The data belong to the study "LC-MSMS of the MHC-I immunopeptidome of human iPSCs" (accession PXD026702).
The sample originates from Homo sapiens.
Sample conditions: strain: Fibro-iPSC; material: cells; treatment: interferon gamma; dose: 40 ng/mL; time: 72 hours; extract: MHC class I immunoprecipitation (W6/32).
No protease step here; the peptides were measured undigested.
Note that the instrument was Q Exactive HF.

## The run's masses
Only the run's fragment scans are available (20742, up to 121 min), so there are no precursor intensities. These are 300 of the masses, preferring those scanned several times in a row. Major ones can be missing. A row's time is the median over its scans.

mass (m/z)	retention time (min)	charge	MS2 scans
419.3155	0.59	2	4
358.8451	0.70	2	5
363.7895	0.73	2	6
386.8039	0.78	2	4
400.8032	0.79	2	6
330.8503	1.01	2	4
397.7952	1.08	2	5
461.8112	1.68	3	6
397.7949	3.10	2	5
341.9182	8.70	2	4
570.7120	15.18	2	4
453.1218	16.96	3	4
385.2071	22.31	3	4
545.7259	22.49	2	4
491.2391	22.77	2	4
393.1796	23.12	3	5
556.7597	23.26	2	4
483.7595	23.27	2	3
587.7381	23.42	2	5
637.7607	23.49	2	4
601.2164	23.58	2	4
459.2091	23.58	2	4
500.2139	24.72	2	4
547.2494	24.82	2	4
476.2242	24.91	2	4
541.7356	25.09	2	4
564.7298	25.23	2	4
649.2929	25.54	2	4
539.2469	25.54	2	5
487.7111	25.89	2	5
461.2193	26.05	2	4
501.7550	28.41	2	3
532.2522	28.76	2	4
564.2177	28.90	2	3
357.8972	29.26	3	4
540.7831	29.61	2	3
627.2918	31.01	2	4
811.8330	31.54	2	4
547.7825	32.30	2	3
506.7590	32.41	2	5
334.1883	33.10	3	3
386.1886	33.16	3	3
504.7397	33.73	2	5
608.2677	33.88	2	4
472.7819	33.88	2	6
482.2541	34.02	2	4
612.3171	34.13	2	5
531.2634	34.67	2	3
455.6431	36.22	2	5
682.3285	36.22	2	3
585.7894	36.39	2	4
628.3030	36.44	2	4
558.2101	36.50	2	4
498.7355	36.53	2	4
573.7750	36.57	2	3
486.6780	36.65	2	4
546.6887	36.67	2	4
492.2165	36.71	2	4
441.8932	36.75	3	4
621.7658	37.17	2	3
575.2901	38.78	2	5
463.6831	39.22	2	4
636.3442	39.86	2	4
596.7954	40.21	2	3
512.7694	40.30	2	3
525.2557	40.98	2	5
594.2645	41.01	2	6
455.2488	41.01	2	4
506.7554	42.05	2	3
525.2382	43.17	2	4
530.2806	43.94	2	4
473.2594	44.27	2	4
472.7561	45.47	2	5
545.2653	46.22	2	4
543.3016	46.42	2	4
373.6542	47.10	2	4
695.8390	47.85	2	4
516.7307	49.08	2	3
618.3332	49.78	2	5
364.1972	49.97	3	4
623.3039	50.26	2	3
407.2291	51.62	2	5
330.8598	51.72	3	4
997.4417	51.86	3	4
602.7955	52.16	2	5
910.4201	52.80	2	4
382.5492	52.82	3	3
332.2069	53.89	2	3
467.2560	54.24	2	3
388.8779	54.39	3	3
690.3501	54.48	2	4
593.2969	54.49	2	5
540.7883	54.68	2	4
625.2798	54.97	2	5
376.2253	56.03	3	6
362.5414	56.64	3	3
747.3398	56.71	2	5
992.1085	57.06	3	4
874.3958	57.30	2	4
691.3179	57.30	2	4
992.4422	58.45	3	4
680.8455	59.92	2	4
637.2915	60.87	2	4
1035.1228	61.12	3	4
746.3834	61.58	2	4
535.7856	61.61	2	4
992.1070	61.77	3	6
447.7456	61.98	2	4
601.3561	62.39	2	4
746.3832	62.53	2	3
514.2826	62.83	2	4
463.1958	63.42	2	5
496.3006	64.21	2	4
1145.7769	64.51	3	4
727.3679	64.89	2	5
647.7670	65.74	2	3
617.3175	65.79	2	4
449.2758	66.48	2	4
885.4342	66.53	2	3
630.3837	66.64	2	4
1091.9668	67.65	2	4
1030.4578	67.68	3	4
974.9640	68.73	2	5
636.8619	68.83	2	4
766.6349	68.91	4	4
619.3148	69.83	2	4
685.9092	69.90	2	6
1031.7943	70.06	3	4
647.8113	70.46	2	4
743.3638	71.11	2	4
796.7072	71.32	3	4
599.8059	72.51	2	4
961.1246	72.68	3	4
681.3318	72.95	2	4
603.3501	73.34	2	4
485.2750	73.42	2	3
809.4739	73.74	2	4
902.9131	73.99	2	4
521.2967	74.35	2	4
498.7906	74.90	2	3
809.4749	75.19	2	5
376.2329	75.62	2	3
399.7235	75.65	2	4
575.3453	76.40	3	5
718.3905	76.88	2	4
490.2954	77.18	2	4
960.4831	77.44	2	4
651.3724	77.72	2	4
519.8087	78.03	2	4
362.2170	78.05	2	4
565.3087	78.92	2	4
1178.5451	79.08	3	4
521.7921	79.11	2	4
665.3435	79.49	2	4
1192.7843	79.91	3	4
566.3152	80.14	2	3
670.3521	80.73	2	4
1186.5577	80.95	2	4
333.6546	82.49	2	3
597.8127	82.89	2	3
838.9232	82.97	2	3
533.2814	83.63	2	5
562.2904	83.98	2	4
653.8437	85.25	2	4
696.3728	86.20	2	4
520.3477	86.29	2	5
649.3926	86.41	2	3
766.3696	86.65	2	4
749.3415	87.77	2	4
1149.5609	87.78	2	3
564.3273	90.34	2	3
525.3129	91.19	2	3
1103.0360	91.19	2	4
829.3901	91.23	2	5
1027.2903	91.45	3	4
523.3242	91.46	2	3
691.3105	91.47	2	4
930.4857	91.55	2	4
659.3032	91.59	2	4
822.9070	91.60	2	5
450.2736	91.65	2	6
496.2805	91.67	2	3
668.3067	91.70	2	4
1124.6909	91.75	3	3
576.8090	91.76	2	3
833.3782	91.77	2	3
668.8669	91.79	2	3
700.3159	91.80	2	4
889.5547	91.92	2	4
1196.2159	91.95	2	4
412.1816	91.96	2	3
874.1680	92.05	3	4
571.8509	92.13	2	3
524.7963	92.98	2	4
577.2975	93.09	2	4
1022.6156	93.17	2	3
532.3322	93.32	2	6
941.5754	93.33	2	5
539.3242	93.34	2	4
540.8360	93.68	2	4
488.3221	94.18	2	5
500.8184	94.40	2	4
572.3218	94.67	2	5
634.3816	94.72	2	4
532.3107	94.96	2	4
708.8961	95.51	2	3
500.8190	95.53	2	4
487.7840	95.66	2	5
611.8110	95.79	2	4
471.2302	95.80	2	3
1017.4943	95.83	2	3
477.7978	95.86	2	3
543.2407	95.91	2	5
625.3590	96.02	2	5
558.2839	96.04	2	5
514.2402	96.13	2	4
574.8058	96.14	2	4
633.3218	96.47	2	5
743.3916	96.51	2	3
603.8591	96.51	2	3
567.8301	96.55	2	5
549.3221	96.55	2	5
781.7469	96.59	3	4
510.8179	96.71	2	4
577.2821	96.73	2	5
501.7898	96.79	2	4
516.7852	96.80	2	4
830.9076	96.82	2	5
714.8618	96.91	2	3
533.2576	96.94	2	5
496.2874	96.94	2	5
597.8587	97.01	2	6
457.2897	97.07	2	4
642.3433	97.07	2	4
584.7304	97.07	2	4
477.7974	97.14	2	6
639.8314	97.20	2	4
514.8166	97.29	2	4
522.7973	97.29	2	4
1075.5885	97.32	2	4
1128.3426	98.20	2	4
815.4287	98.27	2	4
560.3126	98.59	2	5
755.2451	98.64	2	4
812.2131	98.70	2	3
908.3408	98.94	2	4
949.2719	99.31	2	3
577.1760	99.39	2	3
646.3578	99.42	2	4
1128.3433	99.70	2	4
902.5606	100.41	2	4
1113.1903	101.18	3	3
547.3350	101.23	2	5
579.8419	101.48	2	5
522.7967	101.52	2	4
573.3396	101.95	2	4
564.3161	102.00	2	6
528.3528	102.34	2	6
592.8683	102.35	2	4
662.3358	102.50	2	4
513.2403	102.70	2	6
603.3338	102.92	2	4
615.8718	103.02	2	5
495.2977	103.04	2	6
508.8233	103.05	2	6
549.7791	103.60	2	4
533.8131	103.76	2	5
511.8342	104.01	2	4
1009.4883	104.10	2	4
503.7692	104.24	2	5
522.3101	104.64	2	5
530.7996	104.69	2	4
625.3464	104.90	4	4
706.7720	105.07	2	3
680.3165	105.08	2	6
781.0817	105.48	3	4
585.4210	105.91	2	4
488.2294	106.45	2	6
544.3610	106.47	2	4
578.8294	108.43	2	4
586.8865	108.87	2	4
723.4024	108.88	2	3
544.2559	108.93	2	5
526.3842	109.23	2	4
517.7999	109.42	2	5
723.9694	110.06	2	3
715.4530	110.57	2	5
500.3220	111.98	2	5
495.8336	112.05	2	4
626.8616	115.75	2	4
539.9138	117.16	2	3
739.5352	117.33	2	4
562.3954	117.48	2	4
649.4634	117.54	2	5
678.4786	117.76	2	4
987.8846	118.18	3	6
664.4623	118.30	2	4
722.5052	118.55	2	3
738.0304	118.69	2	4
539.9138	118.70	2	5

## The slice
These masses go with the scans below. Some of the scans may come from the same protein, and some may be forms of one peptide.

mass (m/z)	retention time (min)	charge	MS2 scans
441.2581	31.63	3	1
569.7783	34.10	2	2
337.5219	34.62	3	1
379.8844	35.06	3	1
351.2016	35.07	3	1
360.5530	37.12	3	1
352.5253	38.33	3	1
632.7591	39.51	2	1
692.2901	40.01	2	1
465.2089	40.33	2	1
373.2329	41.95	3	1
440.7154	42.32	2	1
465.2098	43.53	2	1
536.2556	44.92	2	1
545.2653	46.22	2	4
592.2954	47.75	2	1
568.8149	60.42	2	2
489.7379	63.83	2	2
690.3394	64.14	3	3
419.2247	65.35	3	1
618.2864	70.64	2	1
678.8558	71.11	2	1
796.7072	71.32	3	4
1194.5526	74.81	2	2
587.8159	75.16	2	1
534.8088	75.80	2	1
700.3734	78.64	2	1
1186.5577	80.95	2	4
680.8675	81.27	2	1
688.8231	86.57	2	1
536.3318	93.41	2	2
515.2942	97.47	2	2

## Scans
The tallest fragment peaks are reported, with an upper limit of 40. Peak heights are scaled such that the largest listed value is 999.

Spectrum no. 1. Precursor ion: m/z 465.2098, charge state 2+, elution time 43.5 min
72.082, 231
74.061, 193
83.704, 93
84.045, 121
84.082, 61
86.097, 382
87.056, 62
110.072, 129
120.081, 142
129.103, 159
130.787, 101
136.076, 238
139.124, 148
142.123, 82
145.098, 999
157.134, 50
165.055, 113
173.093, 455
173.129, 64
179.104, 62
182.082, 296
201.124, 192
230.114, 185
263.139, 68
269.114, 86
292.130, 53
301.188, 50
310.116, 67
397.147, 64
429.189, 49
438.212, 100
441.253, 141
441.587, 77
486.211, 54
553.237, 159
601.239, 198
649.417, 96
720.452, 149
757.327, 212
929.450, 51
Ion assignments: 72.08 (imm V); 74.06 (a1); 110.07 (imm H); 145.10 (a2); 173.09 (b2); 230.11 (b3); 292.13 (y2); 310.12 (int. DGH); 397.15 (int. DGHS); 429.19 (y3); 486.21 (y4); 601.24 (y5); 757.33 (y7)
Interpretation: TAGVDGHSW
Estimated probability: 0.99
Next best: none close

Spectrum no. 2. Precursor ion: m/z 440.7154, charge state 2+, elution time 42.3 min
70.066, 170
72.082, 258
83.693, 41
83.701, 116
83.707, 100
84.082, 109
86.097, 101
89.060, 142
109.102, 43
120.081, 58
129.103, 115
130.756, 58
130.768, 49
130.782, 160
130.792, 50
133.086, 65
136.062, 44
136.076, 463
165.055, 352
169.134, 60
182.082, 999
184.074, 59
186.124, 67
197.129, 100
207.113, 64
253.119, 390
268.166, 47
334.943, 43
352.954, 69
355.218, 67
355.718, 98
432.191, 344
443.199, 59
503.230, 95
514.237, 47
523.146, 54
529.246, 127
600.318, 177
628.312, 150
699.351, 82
Ion assignments: 70.07 (imm P); 72.08 (imm V); 84.08 (imm K-NH3); 136.08 (imm Y); 169.13 (int. PV-CO); 182.08 (y1); 186.12 (b2); 197.13 (int. PV); 253.12 (y2); 268.17 (int. PVA); 432.19 (b4); 443.20 (int. MDPV); 529.25 (b5); 600.32 (a6); 628.31 (b6); 699.35 (b7)
Interpretation: GKMDPVAY
Estimated probability: 0.99
Next best: none close

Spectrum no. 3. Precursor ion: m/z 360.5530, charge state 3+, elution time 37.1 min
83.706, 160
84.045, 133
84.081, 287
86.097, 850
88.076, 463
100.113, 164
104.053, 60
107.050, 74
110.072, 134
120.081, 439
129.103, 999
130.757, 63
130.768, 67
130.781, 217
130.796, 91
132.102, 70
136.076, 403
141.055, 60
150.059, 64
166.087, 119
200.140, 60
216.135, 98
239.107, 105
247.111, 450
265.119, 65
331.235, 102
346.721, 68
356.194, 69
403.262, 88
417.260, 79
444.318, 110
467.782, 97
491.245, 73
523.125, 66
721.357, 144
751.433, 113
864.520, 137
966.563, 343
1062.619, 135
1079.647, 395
Ion assignments: 84.05 (imm E-H2O); 84.08 (imm K-NH3); 86.10 (imm L/I); 132.10 (y1); 136.08 (imm Y); 216.14 (b2); 331.24 (y3); 444.32 (y4); 864.52 (y7); 1079.65 (parent)
Interpretation: SKYEKLAKI
Estimated probability: 0.95
Next best: none close

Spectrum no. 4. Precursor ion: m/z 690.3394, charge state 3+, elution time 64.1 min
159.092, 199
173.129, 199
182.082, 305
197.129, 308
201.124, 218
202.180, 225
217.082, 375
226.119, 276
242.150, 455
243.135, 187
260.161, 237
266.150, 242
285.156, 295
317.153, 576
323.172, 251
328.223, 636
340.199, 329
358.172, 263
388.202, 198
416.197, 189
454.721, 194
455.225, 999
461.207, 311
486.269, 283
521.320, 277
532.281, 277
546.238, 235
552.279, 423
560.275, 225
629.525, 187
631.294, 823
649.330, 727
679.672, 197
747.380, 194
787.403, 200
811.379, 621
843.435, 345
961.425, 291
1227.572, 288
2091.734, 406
Ion assignments: 266.15 (int. PPA); 285.16 (b4); 323.17 (int. PPQ); 358.17 (y3); 388.20 (a5); 416.20 (b5); 455.23 (y4); 486.27 (int. PPPPP); 546.24 (int. PPFGM(+15.99)); 552.28 (y5); 649.33 (y6); 843.44 (y8); 961.43 (b10)
Interpretation: GVAGMPPFGM(+15.99)PPAPPPPPPQN
Estimated probability: 0.90
Next best: none close

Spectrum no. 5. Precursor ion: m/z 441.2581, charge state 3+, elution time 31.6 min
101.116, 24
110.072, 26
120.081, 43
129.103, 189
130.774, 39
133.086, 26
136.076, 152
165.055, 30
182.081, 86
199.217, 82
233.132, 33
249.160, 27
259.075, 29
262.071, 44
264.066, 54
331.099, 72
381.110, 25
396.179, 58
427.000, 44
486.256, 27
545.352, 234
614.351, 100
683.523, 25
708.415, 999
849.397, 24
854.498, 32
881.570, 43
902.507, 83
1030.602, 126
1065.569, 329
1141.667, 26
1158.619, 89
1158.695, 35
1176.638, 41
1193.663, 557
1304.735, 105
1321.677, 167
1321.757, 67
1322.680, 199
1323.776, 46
Ion assignments: 129.10 (b2 2+); 136.08 (imm Y); 182.08 (y1); 486.26 (int. KLED); 614.35 (b5); 708.42 (y5); 1065.57 (y8); 1176.64 (y9-NH3); 1193.66 (y9); 1321.76 (parent)
Interpretation: KKLEDIRTRY
Estimated probability: 0.90
Next best: none close

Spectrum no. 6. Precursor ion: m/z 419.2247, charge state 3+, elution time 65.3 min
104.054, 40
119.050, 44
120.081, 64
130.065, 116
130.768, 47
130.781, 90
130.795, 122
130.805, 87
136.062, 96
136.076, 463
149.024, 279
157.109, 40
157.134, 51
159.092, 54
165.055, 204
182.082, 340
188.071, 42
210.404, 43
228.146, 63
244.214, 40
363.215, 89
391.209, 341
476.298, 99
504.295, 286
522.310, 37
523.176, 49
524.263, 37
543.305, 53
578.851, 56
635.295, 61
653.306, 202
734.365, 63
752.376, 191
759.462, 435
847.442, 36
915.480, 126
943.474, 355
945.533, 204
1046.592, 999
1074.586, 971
Ion assignments: 136.08 (imm Y); 159.09 (imm W); 182.08 (y1); 228.15 (b2); 363.22 (a3); 391.21 (b3); 476.30 (a4); 504.30 (b4); 635.30 (y4-H2O); 653.31 (y4); 734.37 (y5-H2O); 752.38 (y5); 759.46 (b6); 847.44 (y6-H2O); 1046.59 (a8); 1074.59 (b8)
Interpretation: RAYLVRWEY
Estimated probability: 0.99
Next best: none close

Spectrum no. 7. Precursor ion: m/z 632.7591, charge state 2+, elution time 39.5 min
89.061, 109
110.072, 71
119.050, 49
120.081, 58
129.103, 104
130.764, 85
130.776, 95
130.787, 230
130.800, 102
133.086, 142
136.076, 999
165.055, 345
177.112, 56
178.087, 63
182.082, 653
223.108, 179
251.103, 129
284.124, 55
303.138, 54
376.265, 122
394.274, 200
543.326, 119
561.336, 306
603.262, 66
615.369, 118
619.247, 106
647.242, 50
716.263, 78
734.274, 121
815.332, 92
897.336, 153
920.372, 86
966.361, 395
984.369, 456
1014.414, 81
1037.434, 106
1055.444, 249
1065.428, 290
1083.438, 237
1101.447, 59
Ion assignments: 110.07 (imm H); 136.08 (imm Y); 182.08 (y1); 223.11 (a2); 251.10 (b2); 619.25 (b6); 897.34 (b8); 966.36 (b9-H2O); 984.37 (b9); 1014.41 (y9); 1055.44 (a10); 1065.43 (b10-H2O); 1083.44 (b10); 1101.45 (y10)
Interpretation: YSSSGHYDSVY
Estimated probability: 0.98
Next best: none close

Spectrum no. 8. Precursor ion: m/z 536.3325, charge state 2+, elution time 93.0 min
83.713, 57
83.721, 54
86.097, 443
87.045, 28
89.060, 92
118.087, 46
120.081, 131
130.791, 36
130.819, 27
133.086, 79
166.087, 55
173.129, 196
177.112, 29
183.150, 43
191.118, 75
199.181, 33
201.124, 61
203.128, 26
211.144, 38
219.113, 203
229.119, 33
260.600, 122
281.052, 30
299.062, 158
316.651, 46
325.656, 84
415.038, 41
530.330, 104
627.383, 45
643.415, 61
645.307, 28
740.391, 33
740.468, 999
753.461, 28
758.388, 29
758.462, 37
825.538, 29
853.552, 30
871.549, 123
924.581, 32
Ion assignments: 86.10 (imm L/I); 120.08 (imm F); 183.15 (int. IP-CO); 191.12 (a2); 211.14 (int. IP); 219.11 (b2); 530.33 (y4); 643.42 (y5); 740.47 (y6); 853.55 (y7); 924.58 (y8)
Interpretation: FAIPLIERL
Estimated probability: 0.99
Next best: none close

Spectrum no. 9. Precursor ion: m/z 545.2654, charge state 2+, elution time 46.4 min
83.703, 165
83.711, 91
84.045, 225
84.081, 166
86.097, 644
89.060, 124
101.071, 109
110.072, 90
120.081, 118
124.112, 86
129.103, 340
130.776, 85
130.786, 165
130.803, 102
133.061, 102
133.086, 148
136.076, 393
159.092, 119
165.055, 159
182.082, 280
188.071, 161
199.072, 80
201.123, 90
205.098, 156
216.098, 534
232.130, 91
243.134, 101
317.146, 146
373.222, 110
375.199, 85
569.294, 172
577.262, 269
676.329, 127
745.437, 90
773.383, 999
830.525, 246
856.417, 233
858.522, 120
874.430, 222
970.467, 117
Ion assignments: 84.05 (imm E-H2O); 84.08 (imm K-NH3); 159.09 (imm W); 199.07 (b2-NH3); 205.10 (y1); 216.10 (b2); 317.15 (b3); 569.29 (int. PVKED); 577.26 (y4); 676.33 (y5); 773.38 (y6); 856.42 (y7-H2O); 874.43 (y7); 970.47 (y8-H2O)
Interpretation: TNTPVKEDW
Estimated probability: 0.99
Next best: none close

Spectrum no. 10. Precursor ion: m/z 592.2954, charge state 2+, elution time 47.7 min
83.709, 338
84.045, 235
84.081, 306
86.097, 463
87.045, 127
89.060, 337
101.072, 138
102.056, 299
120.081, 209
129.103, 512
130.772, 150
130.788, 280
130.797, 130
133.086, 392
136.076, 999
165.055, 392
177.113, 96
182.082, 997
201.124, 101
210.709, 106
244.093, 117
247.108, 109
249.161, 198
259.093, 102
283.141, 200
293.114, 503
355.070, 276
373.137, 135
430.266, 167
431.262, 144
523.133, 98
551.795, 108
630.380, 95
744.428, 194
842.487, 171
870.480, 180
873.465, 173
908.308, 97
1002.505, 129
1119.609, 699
Ion assignments: 84.05 (imm E-H2O); 84.08 (imm K-NH3); 86.10 (imm L/I); 102.06 (imm E); 136.08 (imm Y); 182.08 (y1); 293.11 (y2-H2O); 373.14 (int. NEE); 430.27 (b4); 630.38 (b6); 744.43 (b7); 873.47 (b8); 1002.51 (b9)
Interpretation: SKLTSLNEEY
Estimated probability: 0.98
Next best: none close

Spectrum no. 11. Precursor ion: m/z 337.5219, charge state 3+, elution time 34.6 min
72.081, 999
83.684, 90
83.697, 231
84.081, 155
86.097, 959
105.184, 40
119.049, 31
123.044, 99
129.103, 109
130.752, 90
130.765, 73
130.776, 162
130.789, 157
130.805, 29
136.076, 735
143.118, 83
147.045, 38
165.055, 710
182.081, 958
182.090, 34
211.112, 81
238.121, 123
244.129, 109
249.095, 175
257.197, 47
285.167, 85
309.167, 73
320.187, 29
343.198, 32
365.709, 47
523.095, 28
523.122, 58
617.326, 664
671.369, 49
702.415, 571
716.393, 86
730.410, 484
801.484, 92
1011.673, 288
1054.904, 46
Ion assignments: 72.08 (imm V); 84.08 (imm K-NH3); 86.10 (imm L/I); 129.10 (b2 2+); 136.08 (imm Y); 182.08 (y1); 257.20 (b2); 309.17 (b6 2+); 365.71 (b7 2+); 617.33 (b6); 702.42 (a7); 730.41 (b7)
Interpretation: KKSSGEIVY
Estimated probability: 0.99
Next best: none close

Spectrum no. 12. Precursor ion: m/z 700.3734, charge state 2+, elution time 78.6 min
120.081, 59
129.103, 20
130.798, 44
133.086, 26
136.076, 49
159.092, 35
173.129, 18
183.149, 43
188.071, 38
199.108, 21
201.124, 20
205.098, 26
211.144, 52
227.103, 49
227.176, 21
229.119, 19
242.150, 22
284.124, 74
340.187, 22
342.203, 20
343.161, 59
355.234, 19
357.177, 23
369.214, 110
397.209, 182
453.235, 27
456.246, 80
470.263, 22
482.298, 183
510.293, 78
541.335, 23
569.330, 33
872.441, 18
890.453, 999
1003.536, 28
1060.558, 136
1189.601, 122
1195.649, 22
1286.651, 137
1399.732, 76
Ion assignments: 120.08 (imm F); 159.09 (imm W); 183.15 (a2); 199.11 (int. PT); 205.10 (y1); 211.14 (b2); 227.10 (int. PE); 284.12 (int. PEG); 340.19 (b3); 369.21 (a4); 397.21 (b4); 482.30 (a5); 510.29 (b5); 872.44 (y7-H2O); 890.45 (y7); 1003.54 (y8); 1060.56 (y9); 1189.60 (y10); 1195.65 (b11); 1286.65 (y11); 1399.73 (parent)
Interpretation: LPEGIPFRSPTW
Estimated probability: 0.99
Next best: none close

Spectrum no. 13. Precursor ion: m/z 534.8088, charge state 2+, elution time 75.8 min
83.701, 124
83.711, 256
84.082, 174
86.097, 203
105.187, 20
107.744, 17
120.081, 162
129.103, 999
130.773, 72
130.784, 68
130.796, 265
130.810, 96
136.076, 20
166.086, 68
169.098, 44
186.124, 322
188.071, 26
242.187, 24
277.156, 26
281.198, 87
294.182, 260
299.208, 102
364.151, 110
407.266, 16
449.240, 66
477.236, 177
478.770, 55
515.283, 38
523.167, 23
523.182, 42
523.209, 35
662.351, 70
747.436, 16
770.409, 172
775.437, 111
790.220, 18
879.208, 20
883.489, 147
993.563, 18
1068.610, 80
Ion assignments: 84.08 (imm K-NH3); 86.10 (imm L/I); 120.08 (imm F); 166.09 (y1); 169.10 (b2-NH3); 186.12 (b2); 277.16 (y2-NH3); 281.20 (b3-H2O); 294.18 (y2); 299.21 (b3); 364.15 (int. TDF); 407.27 (y3); 477.24 (int. ITDF); 515.28 (b5); 662.35 (b6); 747.44 (a7); 770.41 (y6); 775.44 (b7); 883.49 (y7); 1068.61 (parent)
Interpretation: GKITDFIKF
Estimated probability: 0.99
Next best: none close

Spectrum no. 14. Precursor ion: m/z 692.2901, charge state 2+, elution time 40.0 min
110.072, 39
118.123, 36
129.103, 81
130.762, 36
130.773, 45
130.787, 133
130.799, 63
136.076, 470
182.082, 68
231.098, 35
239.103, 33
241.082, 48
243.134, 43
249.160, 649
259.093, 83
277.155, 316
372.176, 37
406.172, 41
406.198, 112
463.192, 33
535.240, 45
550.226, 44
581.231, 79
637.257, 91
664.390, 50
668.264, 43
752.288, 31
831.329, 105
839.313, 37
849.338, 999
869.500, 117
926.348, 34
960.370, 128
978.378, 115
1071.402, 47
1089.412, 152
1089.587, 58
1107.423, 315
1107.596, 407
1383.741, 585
Ion assignments: 110.07 (imm H); 136.08 (imm Y); 182.08 (y1); 231.10 (int. EE-CO); 241.08 (int. EE-H2O); 243.13 (int. LE); 249.16 (a2); 259.09 (int. EE); 277.16 (b2); 372.18 (int. LEE); 406.17 (y3); 406.20 (b3); 463.19 (y4); 535.24 (b4); 550.23 (y5); 581.23 (int. PDSSGH); 637.26 (y6); 752.29 (y7); 831.33 (y8-H2O); 849.34 (y8); 960.37 (y9-H2O); 978.38 (y9); 1089.41 (y10-H2O); 1107.42 (y10)
Interpretation: YLEEPDSSGHSY
Estimated probability: 0.99
Next best: none close

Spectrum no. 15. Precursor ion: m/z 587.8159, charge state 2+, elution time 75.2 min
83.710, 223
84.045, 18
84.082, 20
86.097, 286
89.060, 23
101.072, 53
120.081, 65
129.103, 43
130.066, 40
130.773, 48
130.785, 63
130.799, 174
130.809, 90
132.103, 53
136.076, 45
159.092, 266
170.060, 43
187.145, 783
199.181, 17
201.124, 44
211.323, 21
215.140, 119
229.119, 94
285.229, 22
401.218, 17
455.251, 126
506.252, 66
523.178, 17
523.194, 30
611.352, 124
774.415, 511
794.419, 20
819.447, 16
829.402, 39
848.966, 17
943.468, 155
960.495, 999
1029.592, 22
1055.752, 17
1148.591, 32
Ion assignments: 84.05 (imm E-H2O); 86.10 (imm L/I); 132.10 (y1); 136.08 (imm Y); 159.09 (imm W); 187.15 (a2); 215.14 (b2); 401.22 (b3); 455.25 (y4); 506.25 (int. WYR); 611.35 (y5); 774.42 (y6); 943.47 (y7-NH3); 960.50 (y7)
Interpretation: TLWYRPPEL
Estimated probability: 0.99
Next best: none close

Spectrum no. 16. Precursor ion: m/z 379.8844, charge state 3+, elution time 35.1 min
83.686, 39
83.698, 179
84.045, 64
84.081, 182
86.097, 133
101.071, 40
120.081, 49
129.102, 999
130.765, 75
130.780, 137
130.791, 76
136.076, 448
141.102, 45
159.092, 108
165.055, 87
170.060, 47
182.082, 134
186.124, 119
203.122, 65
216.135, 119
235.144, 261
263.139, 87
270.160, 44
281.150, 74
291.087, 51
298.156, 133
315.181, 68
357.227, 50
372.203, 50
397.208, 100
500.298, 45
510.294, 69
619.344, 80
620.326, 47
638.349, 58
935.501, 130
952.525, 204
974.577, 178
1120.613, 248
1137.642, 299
Ion assignments: 84.05 (imm Q-NH3); 84.08 (imm K-NH3); 86.10 (imm L/I); 101.07 (imm Q); 136.08 (imm Y); 159.09 (imm W); 182.08 (y1); 186.12 (b2); 372.20 (b3); 397.21 (y3); 500.30 (b4); 510.29 (y4); 638.35 (y5); 935.50 (y7-NH3); 952.53 (y7); 1137.64 (parent)
Interpretation: GKWKQISKY
Estimated probability: 0.99
Next best: none close

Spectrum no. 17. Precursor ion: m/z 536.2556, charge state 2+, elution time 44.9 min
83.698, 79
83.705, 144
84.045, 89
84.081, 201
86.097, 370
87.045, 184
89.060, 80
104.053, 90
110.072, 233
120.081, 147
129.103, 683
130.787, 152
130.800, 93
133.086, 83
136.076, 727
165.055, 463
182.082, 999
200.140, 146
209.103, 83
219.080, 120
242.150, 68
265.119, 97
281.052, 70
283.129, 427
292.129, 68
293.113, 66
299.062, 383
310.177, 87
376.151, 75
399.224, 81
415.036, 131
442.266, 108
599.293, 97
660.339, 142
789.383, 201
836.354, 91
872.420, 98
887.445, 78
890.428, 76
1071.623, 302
Ion assignments: 84.05 (imm E-H2O); 84.08 (imm K-NH3); 86.10 (imm L/I); 104.05 (imm M); 136.08 (imm Y); 182.08 (y1); 200.14 (b2); 219.08 (int. SM); 265.12 (y2-H2O); 283.13 (y2); 442.27 (b4); 660.34 (b6); 789.38 (b7); 872.42 (b8-H2O); 890.43 (b8)
Interpretation: AKLESMETY
Estimated probability: 0.99
Next best: none close

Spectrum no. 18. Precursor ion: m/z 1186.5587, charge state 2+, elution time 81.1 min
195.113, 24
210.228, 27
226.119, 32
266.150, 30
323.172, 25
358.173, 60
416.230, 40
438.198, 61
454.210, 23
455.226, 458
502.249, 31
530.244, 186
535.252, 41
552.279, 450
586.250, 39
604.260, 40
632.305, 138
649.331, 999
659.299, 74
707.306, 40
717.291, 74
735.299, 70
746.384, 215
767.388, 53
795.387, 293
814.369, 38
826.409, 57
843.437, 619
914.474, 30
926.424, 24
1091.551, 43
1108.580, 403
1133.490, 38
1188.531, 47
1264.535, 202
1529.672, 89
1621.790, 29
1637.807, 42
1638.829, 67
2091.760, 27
Against scan 4, this peptide measures about 303.11 Da heavier. The peaks in common include that scan's y3, y4, y5, y6 and y8. Moved by the same mass: scan 4's b10 to 1264.54 (b13 here).
Ion assignments: 195.11 (int. PP); 226.12 (int. PQ); 266.15 (int. PPA); 323.17 (int. PPQ); 358.17 (y3); 438.20 (y4-NH3); 455.23 (y4); 530.24 (int. PPFGM); 535.25 (y5-NH3); 552.28 (y5); 586.25 (b7-H2O); 604.26 (b7); 632.31 (y6-NH3); 649.33 (y6); 707.31 (a8); 717.29 (b8-H2O); 735.30 (b8); 746.38 (y7); 826.41 (y8-NH3); 843.44 (y8); 914.47 (y9); 1091.55 (y11-NH3); 1108.58 (y11); 1133.49 (b12); 1264.54 (b13); 1529.67 (b16); 1637.81 (y16)
Interpretation: MGMGVAGMPPFGMPPAPPPPPPQN
Estimated probability: 0.90
Next best: none close

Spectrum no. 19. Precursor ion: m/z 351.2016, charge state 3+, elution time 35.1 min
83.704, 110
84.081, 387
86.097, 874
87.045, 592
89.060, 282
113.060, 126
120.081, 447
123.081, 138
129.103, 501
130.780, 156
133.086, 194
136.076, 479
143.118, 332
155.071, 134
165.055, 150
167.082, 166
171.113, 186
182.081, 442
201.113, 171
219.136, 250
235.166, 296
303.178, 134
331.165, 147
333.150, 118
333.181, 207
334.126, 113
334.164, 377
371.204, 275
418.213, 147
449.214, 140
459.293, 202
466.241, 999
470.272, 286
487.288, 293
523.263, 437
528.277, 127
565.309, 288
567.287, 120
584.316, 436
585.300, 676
Ion assignments: 84.08 (imm K-NH3); 86.10 (imm L/I); 136.08 (imm Y); 182.08 (y1); 449.21 (y3-NH3); 459.29 (a5); 466.24 (y3); 487.29 (b5); 565.31 (y4)
Interpretation: GKTSLVQRY
Estimated probability: 0.90
Next best: none close

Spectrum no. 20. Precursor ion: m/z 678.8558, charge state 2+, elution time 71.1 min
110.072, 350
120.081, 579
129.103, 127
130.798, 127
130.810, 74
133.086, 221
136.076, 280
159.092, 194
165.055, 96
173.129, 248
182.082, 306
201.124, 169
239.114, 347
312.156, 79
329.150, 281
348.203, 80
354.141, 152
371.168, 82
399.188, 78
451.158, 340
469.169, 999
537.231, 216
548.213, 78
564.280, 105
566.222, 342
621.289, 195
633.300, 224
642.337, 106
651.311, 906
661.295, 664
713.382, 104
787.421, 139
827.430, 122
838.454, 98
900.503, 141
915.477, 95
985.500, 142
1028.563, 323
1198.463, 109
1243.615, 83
Ion assignments: 120.08 (imm F); 136.08 (imm Y); 173.13 (a2); 182.08 (y1); 201.12 (b2); 312.16 (b3-H2O); 329.15 (y2); 399.19 (b4-H2O); 787.42 (b7); 827.43 (y6); 900.50 (b8); 1028.56 (b9); 1243.62 (y10)
Interpretation: ISESIKELQFY
Estimated probability: 0.99
Next best: none close

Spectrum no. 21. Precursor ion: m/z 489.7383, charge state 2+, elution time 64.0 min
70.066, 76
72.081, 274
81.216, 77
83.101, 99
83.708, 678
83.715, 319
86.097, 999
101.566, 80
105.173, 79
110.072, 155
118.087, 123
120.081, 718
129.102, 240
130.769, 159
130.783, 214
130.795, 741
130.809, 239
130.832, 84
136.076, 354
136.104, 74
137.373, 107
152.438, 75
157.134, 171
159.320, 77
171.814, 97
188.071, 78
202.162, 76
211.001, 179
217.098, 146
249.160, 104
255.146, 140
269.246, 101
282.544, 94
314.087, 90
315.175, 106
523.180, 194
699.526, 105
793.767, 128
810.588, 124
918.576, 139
Ion assignments: -
Interpretation: no confident match

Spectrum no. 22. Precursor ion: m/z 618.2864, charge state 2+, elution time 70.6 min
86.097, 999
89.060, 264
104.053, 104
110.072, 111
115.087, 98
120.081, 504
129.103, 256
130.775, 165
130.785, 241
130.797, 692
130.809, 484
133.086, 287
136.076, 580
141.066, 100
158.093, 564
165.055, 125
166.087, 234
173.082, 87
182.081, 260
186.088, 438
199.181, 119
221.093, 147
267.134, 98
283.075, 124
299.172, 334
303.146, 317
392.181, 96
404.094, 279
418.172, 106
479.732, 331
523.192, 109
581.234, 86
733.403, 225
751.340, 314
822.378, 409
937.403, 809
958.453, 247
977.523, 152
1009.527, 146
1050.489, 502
Ion assignments: 86.10 (imm L/I); 110.07 (imm H); 120.08 (imm F); 136.08 (imm Y); 158.09 (a2); 166.09 (y1); 186.09 (b2); 299.17 (b3); 303.15 (y2); 392.18 (int. LYD); 418.17 (y3); 581.23 (y4); 751.34 (y6); 822.38 (y7); 937.40 (y8); 1050.49 (y9)
Interpretation: NALDAGLYDHF
Estimated probability: 0.99
Next best: none close

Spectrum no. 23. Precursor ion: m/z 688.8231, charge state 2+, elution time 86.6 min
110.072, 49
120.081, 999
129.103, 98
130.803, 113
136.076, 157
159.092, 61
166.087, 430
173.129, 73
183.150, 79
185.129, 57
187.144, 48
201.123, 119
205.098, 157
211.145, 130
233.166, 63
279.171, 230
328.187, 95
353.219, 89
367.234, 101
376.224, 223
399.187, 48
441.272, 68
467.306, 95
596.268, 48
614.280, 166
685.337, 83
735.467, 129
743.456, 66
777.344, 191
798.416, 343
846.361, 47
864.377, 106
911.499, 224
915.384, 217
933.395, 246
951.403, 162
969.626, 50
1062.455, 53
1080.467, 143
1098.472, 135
Ion assignments: 120.08 (imm F); 136.08 (imm Y); 166.09 (y1); 279.17 (y2); 399.19 (b4); 596.27 (b6-H2O); 614.28 (b6); 777.34 (b7); 846.36 (b8-H2O); 864.38 (b8); 933.40 (b9-H2O); 951.40 (b9); 1080.47 (b10-H2O); 1098.47 (b10)
Interpretation: DPVSSQYSSFLF
Estimated probability: 0.99
Next best: none close

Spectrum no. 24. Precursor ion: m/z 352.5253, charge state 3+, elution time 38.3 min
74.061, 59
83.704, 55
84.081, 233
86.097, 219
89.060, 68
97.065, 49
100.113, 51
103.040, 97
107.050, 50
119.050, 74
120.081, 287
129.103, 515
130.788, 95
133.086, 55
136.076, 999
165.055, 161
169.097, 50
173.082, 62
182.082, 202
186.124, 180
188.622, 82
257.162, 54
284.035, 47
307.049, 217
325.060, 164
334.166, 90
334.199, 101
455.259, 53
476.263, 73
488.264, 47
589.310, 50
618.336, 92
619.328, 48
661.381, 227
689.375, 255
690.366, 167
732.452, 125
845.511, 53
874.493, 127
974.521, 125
Ion assignments: 74.06 (imm T); 84.08 (imm K-NH3); 120.08 (imm F); 136.08 (imm Y); 169.10 (b2-NH3); 182.08 (y1); 186.12 (b2); 257.16 (b3); 476.26 (int. AFTR); 661.38 (b6); 874.49 (b8)
Interpretation: GKAFTRVNY
Estimated probability: 0.95
Next best: none close

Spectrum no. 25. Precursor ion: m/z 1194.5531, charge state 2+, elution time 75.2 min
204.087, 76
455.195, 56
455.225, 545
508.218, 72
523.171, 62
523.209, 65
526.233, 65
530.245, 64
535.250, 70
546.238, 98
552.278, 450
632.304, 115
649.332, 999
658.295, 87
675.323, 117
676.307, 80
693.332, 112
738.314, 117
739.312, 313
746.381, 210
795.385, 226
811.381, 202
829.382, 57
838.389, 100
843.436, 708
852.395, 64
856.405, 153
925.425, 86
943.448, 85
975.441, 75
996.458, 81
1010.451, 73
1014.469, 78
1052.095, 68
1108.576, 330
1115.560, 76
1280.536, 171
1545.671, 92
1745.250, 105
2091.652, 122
Relative to scan 18, this peptide measures about 15.99 Da heavier. Recurring here: scan 18's y4, y5, y6, y7, y8 and y11. Moved by the same mass: scan 18's b13 to 1280.54, b16 to 1545.67.
Ion assignments: 455.23 (y4); 535.25 (y5-NH3); 546.24 (int. PPFGM(+15.99)); 552.28 (y5); 632.30 (y6-NH3); 649.33 (y6); 746.38 (y7); 843.44 (y8); 1108.58 (y11); 1280.54 (b13); 1545.67 (b16)
Interpretation: MGMGVAGMPPFGM(+15.99)PPAPPPPPPQN
Estimated probability: 0.55
Next best: MGMGVAGM(+15.99)PPFGMPPAPPPPPPQN, 0.20; MGM(+15.99)GVAGMPPFGMPPAPPPPPPQN, 0.15

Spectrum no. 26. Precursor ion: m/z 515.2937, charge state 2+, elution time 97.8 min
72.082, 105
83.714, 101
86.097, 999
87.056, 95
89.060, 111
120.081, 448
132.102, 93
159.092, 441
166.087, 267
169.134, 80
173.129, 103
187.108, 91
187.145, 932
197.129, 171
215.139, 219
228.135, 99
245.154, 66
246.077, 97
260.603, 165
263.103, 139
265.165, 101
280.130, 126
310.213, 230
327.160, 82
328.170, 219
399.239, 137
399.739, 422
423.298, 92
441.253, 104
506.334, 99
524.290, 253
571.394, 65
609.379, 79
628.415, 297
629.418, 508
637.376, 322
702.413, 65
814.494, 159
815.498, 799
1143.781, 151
Ion assignments: 72.08 (imm V); 86.10 (imm L/I); 87.06 (imm N); 120.08 (imm F); 166.09 (y1); 263.10 (y2-NH3); 280.13 (y2); 310.21 (int. PVI); 328.17 (b3); 423.30 (int. PVIL); 506.33 (int. PVPVI); 524.29 (b5); 609.38 (a6); 637.38 (b6); 702.41 (y6)
Interpretation: MPVPVILNF
Estimated probability: 0.99
Next best: none close

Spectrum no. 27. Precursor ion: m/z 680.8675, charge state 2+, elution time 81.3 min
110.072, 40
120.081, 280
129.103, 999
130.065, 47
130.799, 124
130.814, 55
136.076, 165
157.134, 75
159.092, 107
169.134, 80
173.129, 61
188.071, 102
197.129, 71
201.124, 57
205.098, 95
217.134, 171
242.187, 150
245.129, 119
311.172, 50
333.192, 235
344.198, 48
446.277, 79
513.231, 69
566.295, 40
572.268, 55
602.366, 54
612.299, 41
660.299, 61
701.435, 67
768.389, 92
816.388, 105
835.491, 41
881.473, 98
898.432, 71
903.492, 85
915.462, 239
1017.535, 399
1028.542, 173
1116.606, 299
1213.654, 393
Ion assignments: 120.08 (imm F); 159.09 (imm W); 169.13 (int. PV-CO); 197.13 (int. PV); 205.10 (y1); 217.13 (a2); 242.19 (int. LK); 245.13 (b2); 311.17 (int. PVN); 333.19 (y2); 344.20 (b3); 446.28 (y3); 513.23 (int. PVNSD); 602.37 (y5); 612.30 (int. PVNSDV); 660.30 (b6); 701.44 (y6); 816.39 (b8); 898.43 (b9-NH3); 903.49 (y8); 915.46 (b9); 1017.54 (y9); 1028.54 (b10); 1116.61 (y10); 1213.65 (y11)
Interpretation: FPVNSDVGVLKW
Estimated probability: 0.99
Next best: none close

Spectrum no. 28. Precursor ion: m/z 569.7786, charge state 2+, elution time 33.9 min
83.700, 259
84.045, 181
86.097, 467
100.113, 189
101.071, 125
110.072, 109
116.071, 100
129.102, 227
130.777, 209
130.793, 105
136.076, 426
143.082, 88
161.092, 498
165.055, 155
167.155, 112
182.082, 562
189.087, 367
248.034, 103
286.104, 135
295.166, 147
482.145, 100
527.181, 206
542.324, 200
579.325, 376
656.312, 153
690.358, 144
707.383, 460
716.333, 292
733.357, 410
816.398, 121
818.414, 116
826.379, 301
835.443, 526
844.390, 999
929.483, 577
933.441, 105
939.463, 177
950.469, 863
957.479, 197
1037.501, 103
Ion assignments: 84.05 (imm Q-NH3); 86.10 (imm L/I); 101.07 (imm Q); 136.08 (imm Y); 161.09 (a2); 182.08 (y1); 189.09 (b2); 286.10 (b3-H2O); 295.17 (y2); 579.33 (y4); 690.36 (y5-NH3); 707.38 (y5); 716.33 (b6); 816.40 (a7); 818.41 (y6-NH3); 826.38 (b7-H2O); 835.44 (y6); 844.39 (b7); 929.48 (a8); 933.44 (y7-NH3); 939.46 (b8-H2O); 950.47 (y7); 957.48 (b8); 1037.50 (y8)
Interpretation: TSDQQRQLY
Estimated probability: 0.99
Next best: none close

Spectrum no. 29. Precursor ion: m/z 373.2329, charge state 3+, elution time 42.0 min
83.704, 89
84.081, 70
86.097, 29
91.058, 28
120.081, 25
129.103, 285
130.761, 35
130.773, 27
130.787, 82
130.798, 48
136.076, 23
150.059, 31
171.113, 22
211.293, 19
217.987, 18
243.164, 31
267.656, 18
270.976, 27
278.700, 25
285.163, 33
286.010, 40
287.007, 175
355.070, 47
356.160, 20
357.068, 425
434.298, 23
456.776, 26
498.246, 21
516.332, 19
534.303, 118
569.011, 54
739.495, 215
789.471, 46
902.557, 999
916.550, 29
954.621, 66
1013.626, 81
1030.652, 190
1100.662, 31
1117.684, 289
Ion assignments: 84.08 (imm K-NH3); 86.10 (imm L/I); 136.08 (imm Y); 243.16 (b4 2+); 267.66 (y4 2+); 534.30 (y4); 789.47 (y6); 902.56 (y7); 1013.63 (y8-NH3); 1030.65 (y8); 1117.68 (parent)
Interpretation: SKIRVPVRY
Estimated probability: 0.99
Next best: none close

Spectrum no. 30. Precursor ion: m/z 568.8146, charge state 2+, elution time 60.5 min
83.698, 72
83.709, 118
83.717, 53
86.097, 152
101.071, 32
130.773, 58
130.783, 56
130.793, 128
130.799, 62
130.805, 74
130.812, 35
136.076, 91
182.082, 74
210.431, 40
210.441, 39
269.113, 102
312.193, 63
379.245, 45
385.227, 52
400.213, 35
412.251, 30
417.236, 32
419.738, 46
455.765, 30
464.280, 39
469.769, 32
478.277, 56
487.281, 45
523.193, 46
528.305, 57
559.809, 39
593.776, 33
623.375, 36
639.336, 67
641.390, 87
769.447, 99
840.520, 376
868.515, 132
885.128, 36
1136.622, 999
Ion assignments: 86.10 (imm L/I); 101.07 (imm Q); 136.08 (imm Y); 182.08 (y1); 269.11 (y2); 312.19 (b5-H2O 2+); 385.23 (b6 2+); 400.21 (b3); 469.77 (b8-NH3 2+); 478.28 (b8 2+); 528.31 (b4); 559.81 (parent-H2O 2+); 623.38 (b5-H2O); 641.39 (b5); 769.45 (b6); 840.52 (a7); 868.52 (b7); 1136.62 (parent)
Interpretation: RGWKLQVSY
Estimated probability: 0.99
Next best: none close

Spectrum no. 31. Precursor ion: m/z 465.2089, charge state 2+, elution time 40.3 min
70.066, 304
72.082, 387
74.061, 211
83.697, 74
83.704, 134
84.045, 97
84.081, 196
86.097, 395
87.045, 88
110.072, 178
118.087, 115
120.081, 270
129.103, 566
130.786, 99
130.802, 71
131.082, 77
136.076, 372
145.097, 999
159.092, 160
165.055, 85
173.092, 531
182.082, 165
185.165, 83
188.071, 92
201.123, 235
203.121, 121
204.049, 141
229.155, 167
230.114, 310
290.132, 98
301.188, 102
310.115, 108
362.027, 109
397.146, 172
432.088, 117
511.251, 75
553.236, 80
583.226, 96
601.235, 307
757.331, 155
Same precursor as scan 1, but 3 min earlier. Shared peaks include that scan's b2, b3, y5 and y7.
Ion assignments: 72.08 (imm V); 74.06 (a1); 110.07 (imm H); 145.10 (a2); 159.09 (imm W); 173.09 (b2); 230.11 (b3); 310.12 (int. DGH); 397.15 (int. DGHS); 583.23 (y5-H2O); 601.24 (y5); 757.33 (y7)
Interpretation: TAGVDGHSW
Estimated probability: 0.90
Next best: none close

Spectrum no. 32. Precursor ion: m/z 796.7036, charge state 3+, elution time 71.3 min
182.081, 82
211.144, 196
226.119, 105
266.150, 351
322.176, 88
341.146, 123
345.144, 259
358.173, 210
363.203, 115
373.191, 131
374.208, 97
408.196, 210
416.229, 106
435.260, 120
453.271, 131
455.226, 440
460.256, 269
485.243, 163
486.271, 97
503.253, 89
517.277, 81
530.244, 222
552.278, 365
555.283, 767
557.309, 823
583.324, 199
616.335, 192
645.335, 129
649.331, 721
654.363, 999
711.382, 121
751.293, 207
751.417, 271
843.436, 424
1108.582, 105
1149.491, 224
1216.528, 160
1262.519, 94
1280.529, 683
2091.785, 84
Ion assignments: 266.15 (int. PPA); 341.15 (y3-NH3); 358.17 (y3); 363.20 (int. PPAP); 455.23 (y4); 460.26 (int. PPAPP); 486.27 (int. PPPPP); 517.28 (int. PPPPQ); 530.24 (int. PPFGM); 552.28 (y5); 557.31 (int. PPAPPP); 583.32 (int. PPPPPP); 649.33 (y6); 751.29 (b8); 843.44 (y8); 1108.58 (y11); 1149.49 (b12); 1216.53 (b13-CH4SO); 1262.52 (b13-H2O); 1280.53 (b13)
Interpretation: MGMGVAGM(+15.99)PPFGMPPAPPPPPPQN
Estimated probability: 0.40
Next best: MGM(+15.99)GVAGMPPFGMPPAPPPPPPQN, 0.40; M(+15.99)GMGVAGMPPFGMPPAPPPPPPQN, 0.10

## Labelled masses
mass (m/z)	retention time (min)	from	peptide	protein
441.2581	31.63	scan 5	KKLEDIRTRY	SF3B3
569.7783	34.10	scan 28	TSDQQRQLY	OCLN
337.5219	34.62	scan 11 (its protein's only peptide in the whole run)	KKSSGEIVY	RPL18A (rests on one peptide)
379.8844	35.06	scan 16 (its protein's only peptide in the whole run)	GKWKQISKY	IPPK (rests on one peptide)
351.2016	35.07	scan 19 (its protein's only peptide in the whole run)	GKTSLVQRY	RAB29 (rests on one peptide)
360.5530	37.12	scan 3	SKYEKLAKI	CDK9
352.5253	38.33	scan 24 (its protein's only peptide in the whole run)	GKAFTRVNY	ZNF331 (rests on one peptide)
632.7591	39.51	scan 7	YSSSGHYDSVY	ALG13
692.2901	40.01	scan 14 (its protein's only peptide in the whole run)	YLEEPDSSGHSY	ENPP1 (rests on one peptide)
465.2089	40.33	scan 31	TAGVDGHSW	NUP155
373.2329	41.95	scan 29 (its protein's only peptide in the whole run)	SKIRVPVRY	MPND (rests on one peptide)
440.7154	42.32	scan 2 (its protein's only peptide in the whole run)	GKMDPVAY	QARS1 (rests on one peptide)
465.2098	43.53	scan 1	TAGVDGHSW	NUP155
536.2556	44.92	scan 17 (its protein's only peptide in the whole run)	AKLESMETY	IREB2 (rests on one peptide)
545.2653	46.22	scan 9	TNTPVKEDW	GTF2I
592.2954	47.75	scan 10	SKLTSLNEEY	MSH2
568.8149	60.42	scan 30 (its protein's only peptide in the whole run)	RGWKLQVSY	PEG10 (rests on one peptide)
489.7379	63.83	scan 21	unknown	-
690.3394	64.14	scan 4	GVAGMPPFGM(+15.99)PPAPPPPPPQN	SF1
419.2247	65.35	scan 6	RAYLVRWEY	NUP188
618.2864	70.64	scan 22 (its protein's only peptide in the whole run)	NALDAGLYDHF	GAL3ST3 (rests on one peptide)
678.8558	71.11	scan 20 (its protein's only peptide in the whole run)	ISESIKELQFY	REXO2 (rests on one peptide)
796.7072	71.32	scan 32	MGMGVAGM(+15.99)PPFGMPPAPPPPPPQN (site uncertain)	SF1
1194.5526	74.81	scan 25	MGMGVAGMPPFGM(+15.99)PPAPPPPPPQN (site uncertain)	SF1
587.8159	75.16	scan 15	TLWYRPPEL	CDK9 (or a close relative)
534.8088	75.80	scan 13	GKITDFIKF	RPS4X
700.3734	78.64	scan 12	LPEGIPFRSPTW	GTF2I
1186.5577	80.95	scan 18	MGMGVAGMPPFGMPPAPPPPPPQN	SF1
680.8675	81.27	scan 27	FPVNSDVGVLKW	ARCN1
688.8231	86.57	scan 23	DPVSSQYSSFLF	MLLT11
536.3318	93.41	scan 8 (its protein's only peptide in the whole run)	FAIPLIERL	DDX50 (rests on one peptide)
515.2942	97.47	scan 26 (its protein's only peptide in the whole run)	MPVPVILNF	WDR91 (rests on one peptide)

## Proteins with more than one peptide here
- Scans 3 and 15: 2 peptides of Cyclin-dependent kinase 9 (CDK9, P50750). These scans cover residues 17-25 and 191-199 of its 372 residues. 1 of the peptides could also come from a close relative.
- Scans 4, 18, 25 and 32: 2 peptides of Splicing factor 1 (SF1, Q15637). These scans cover residues 616-639 of its 639 residues.
- Scans 9 and 12: 2 peptides of General transcription factor II-I (GTF2I, P78347). These scans cover residues 556-564 and 612-623 of its 998 residues.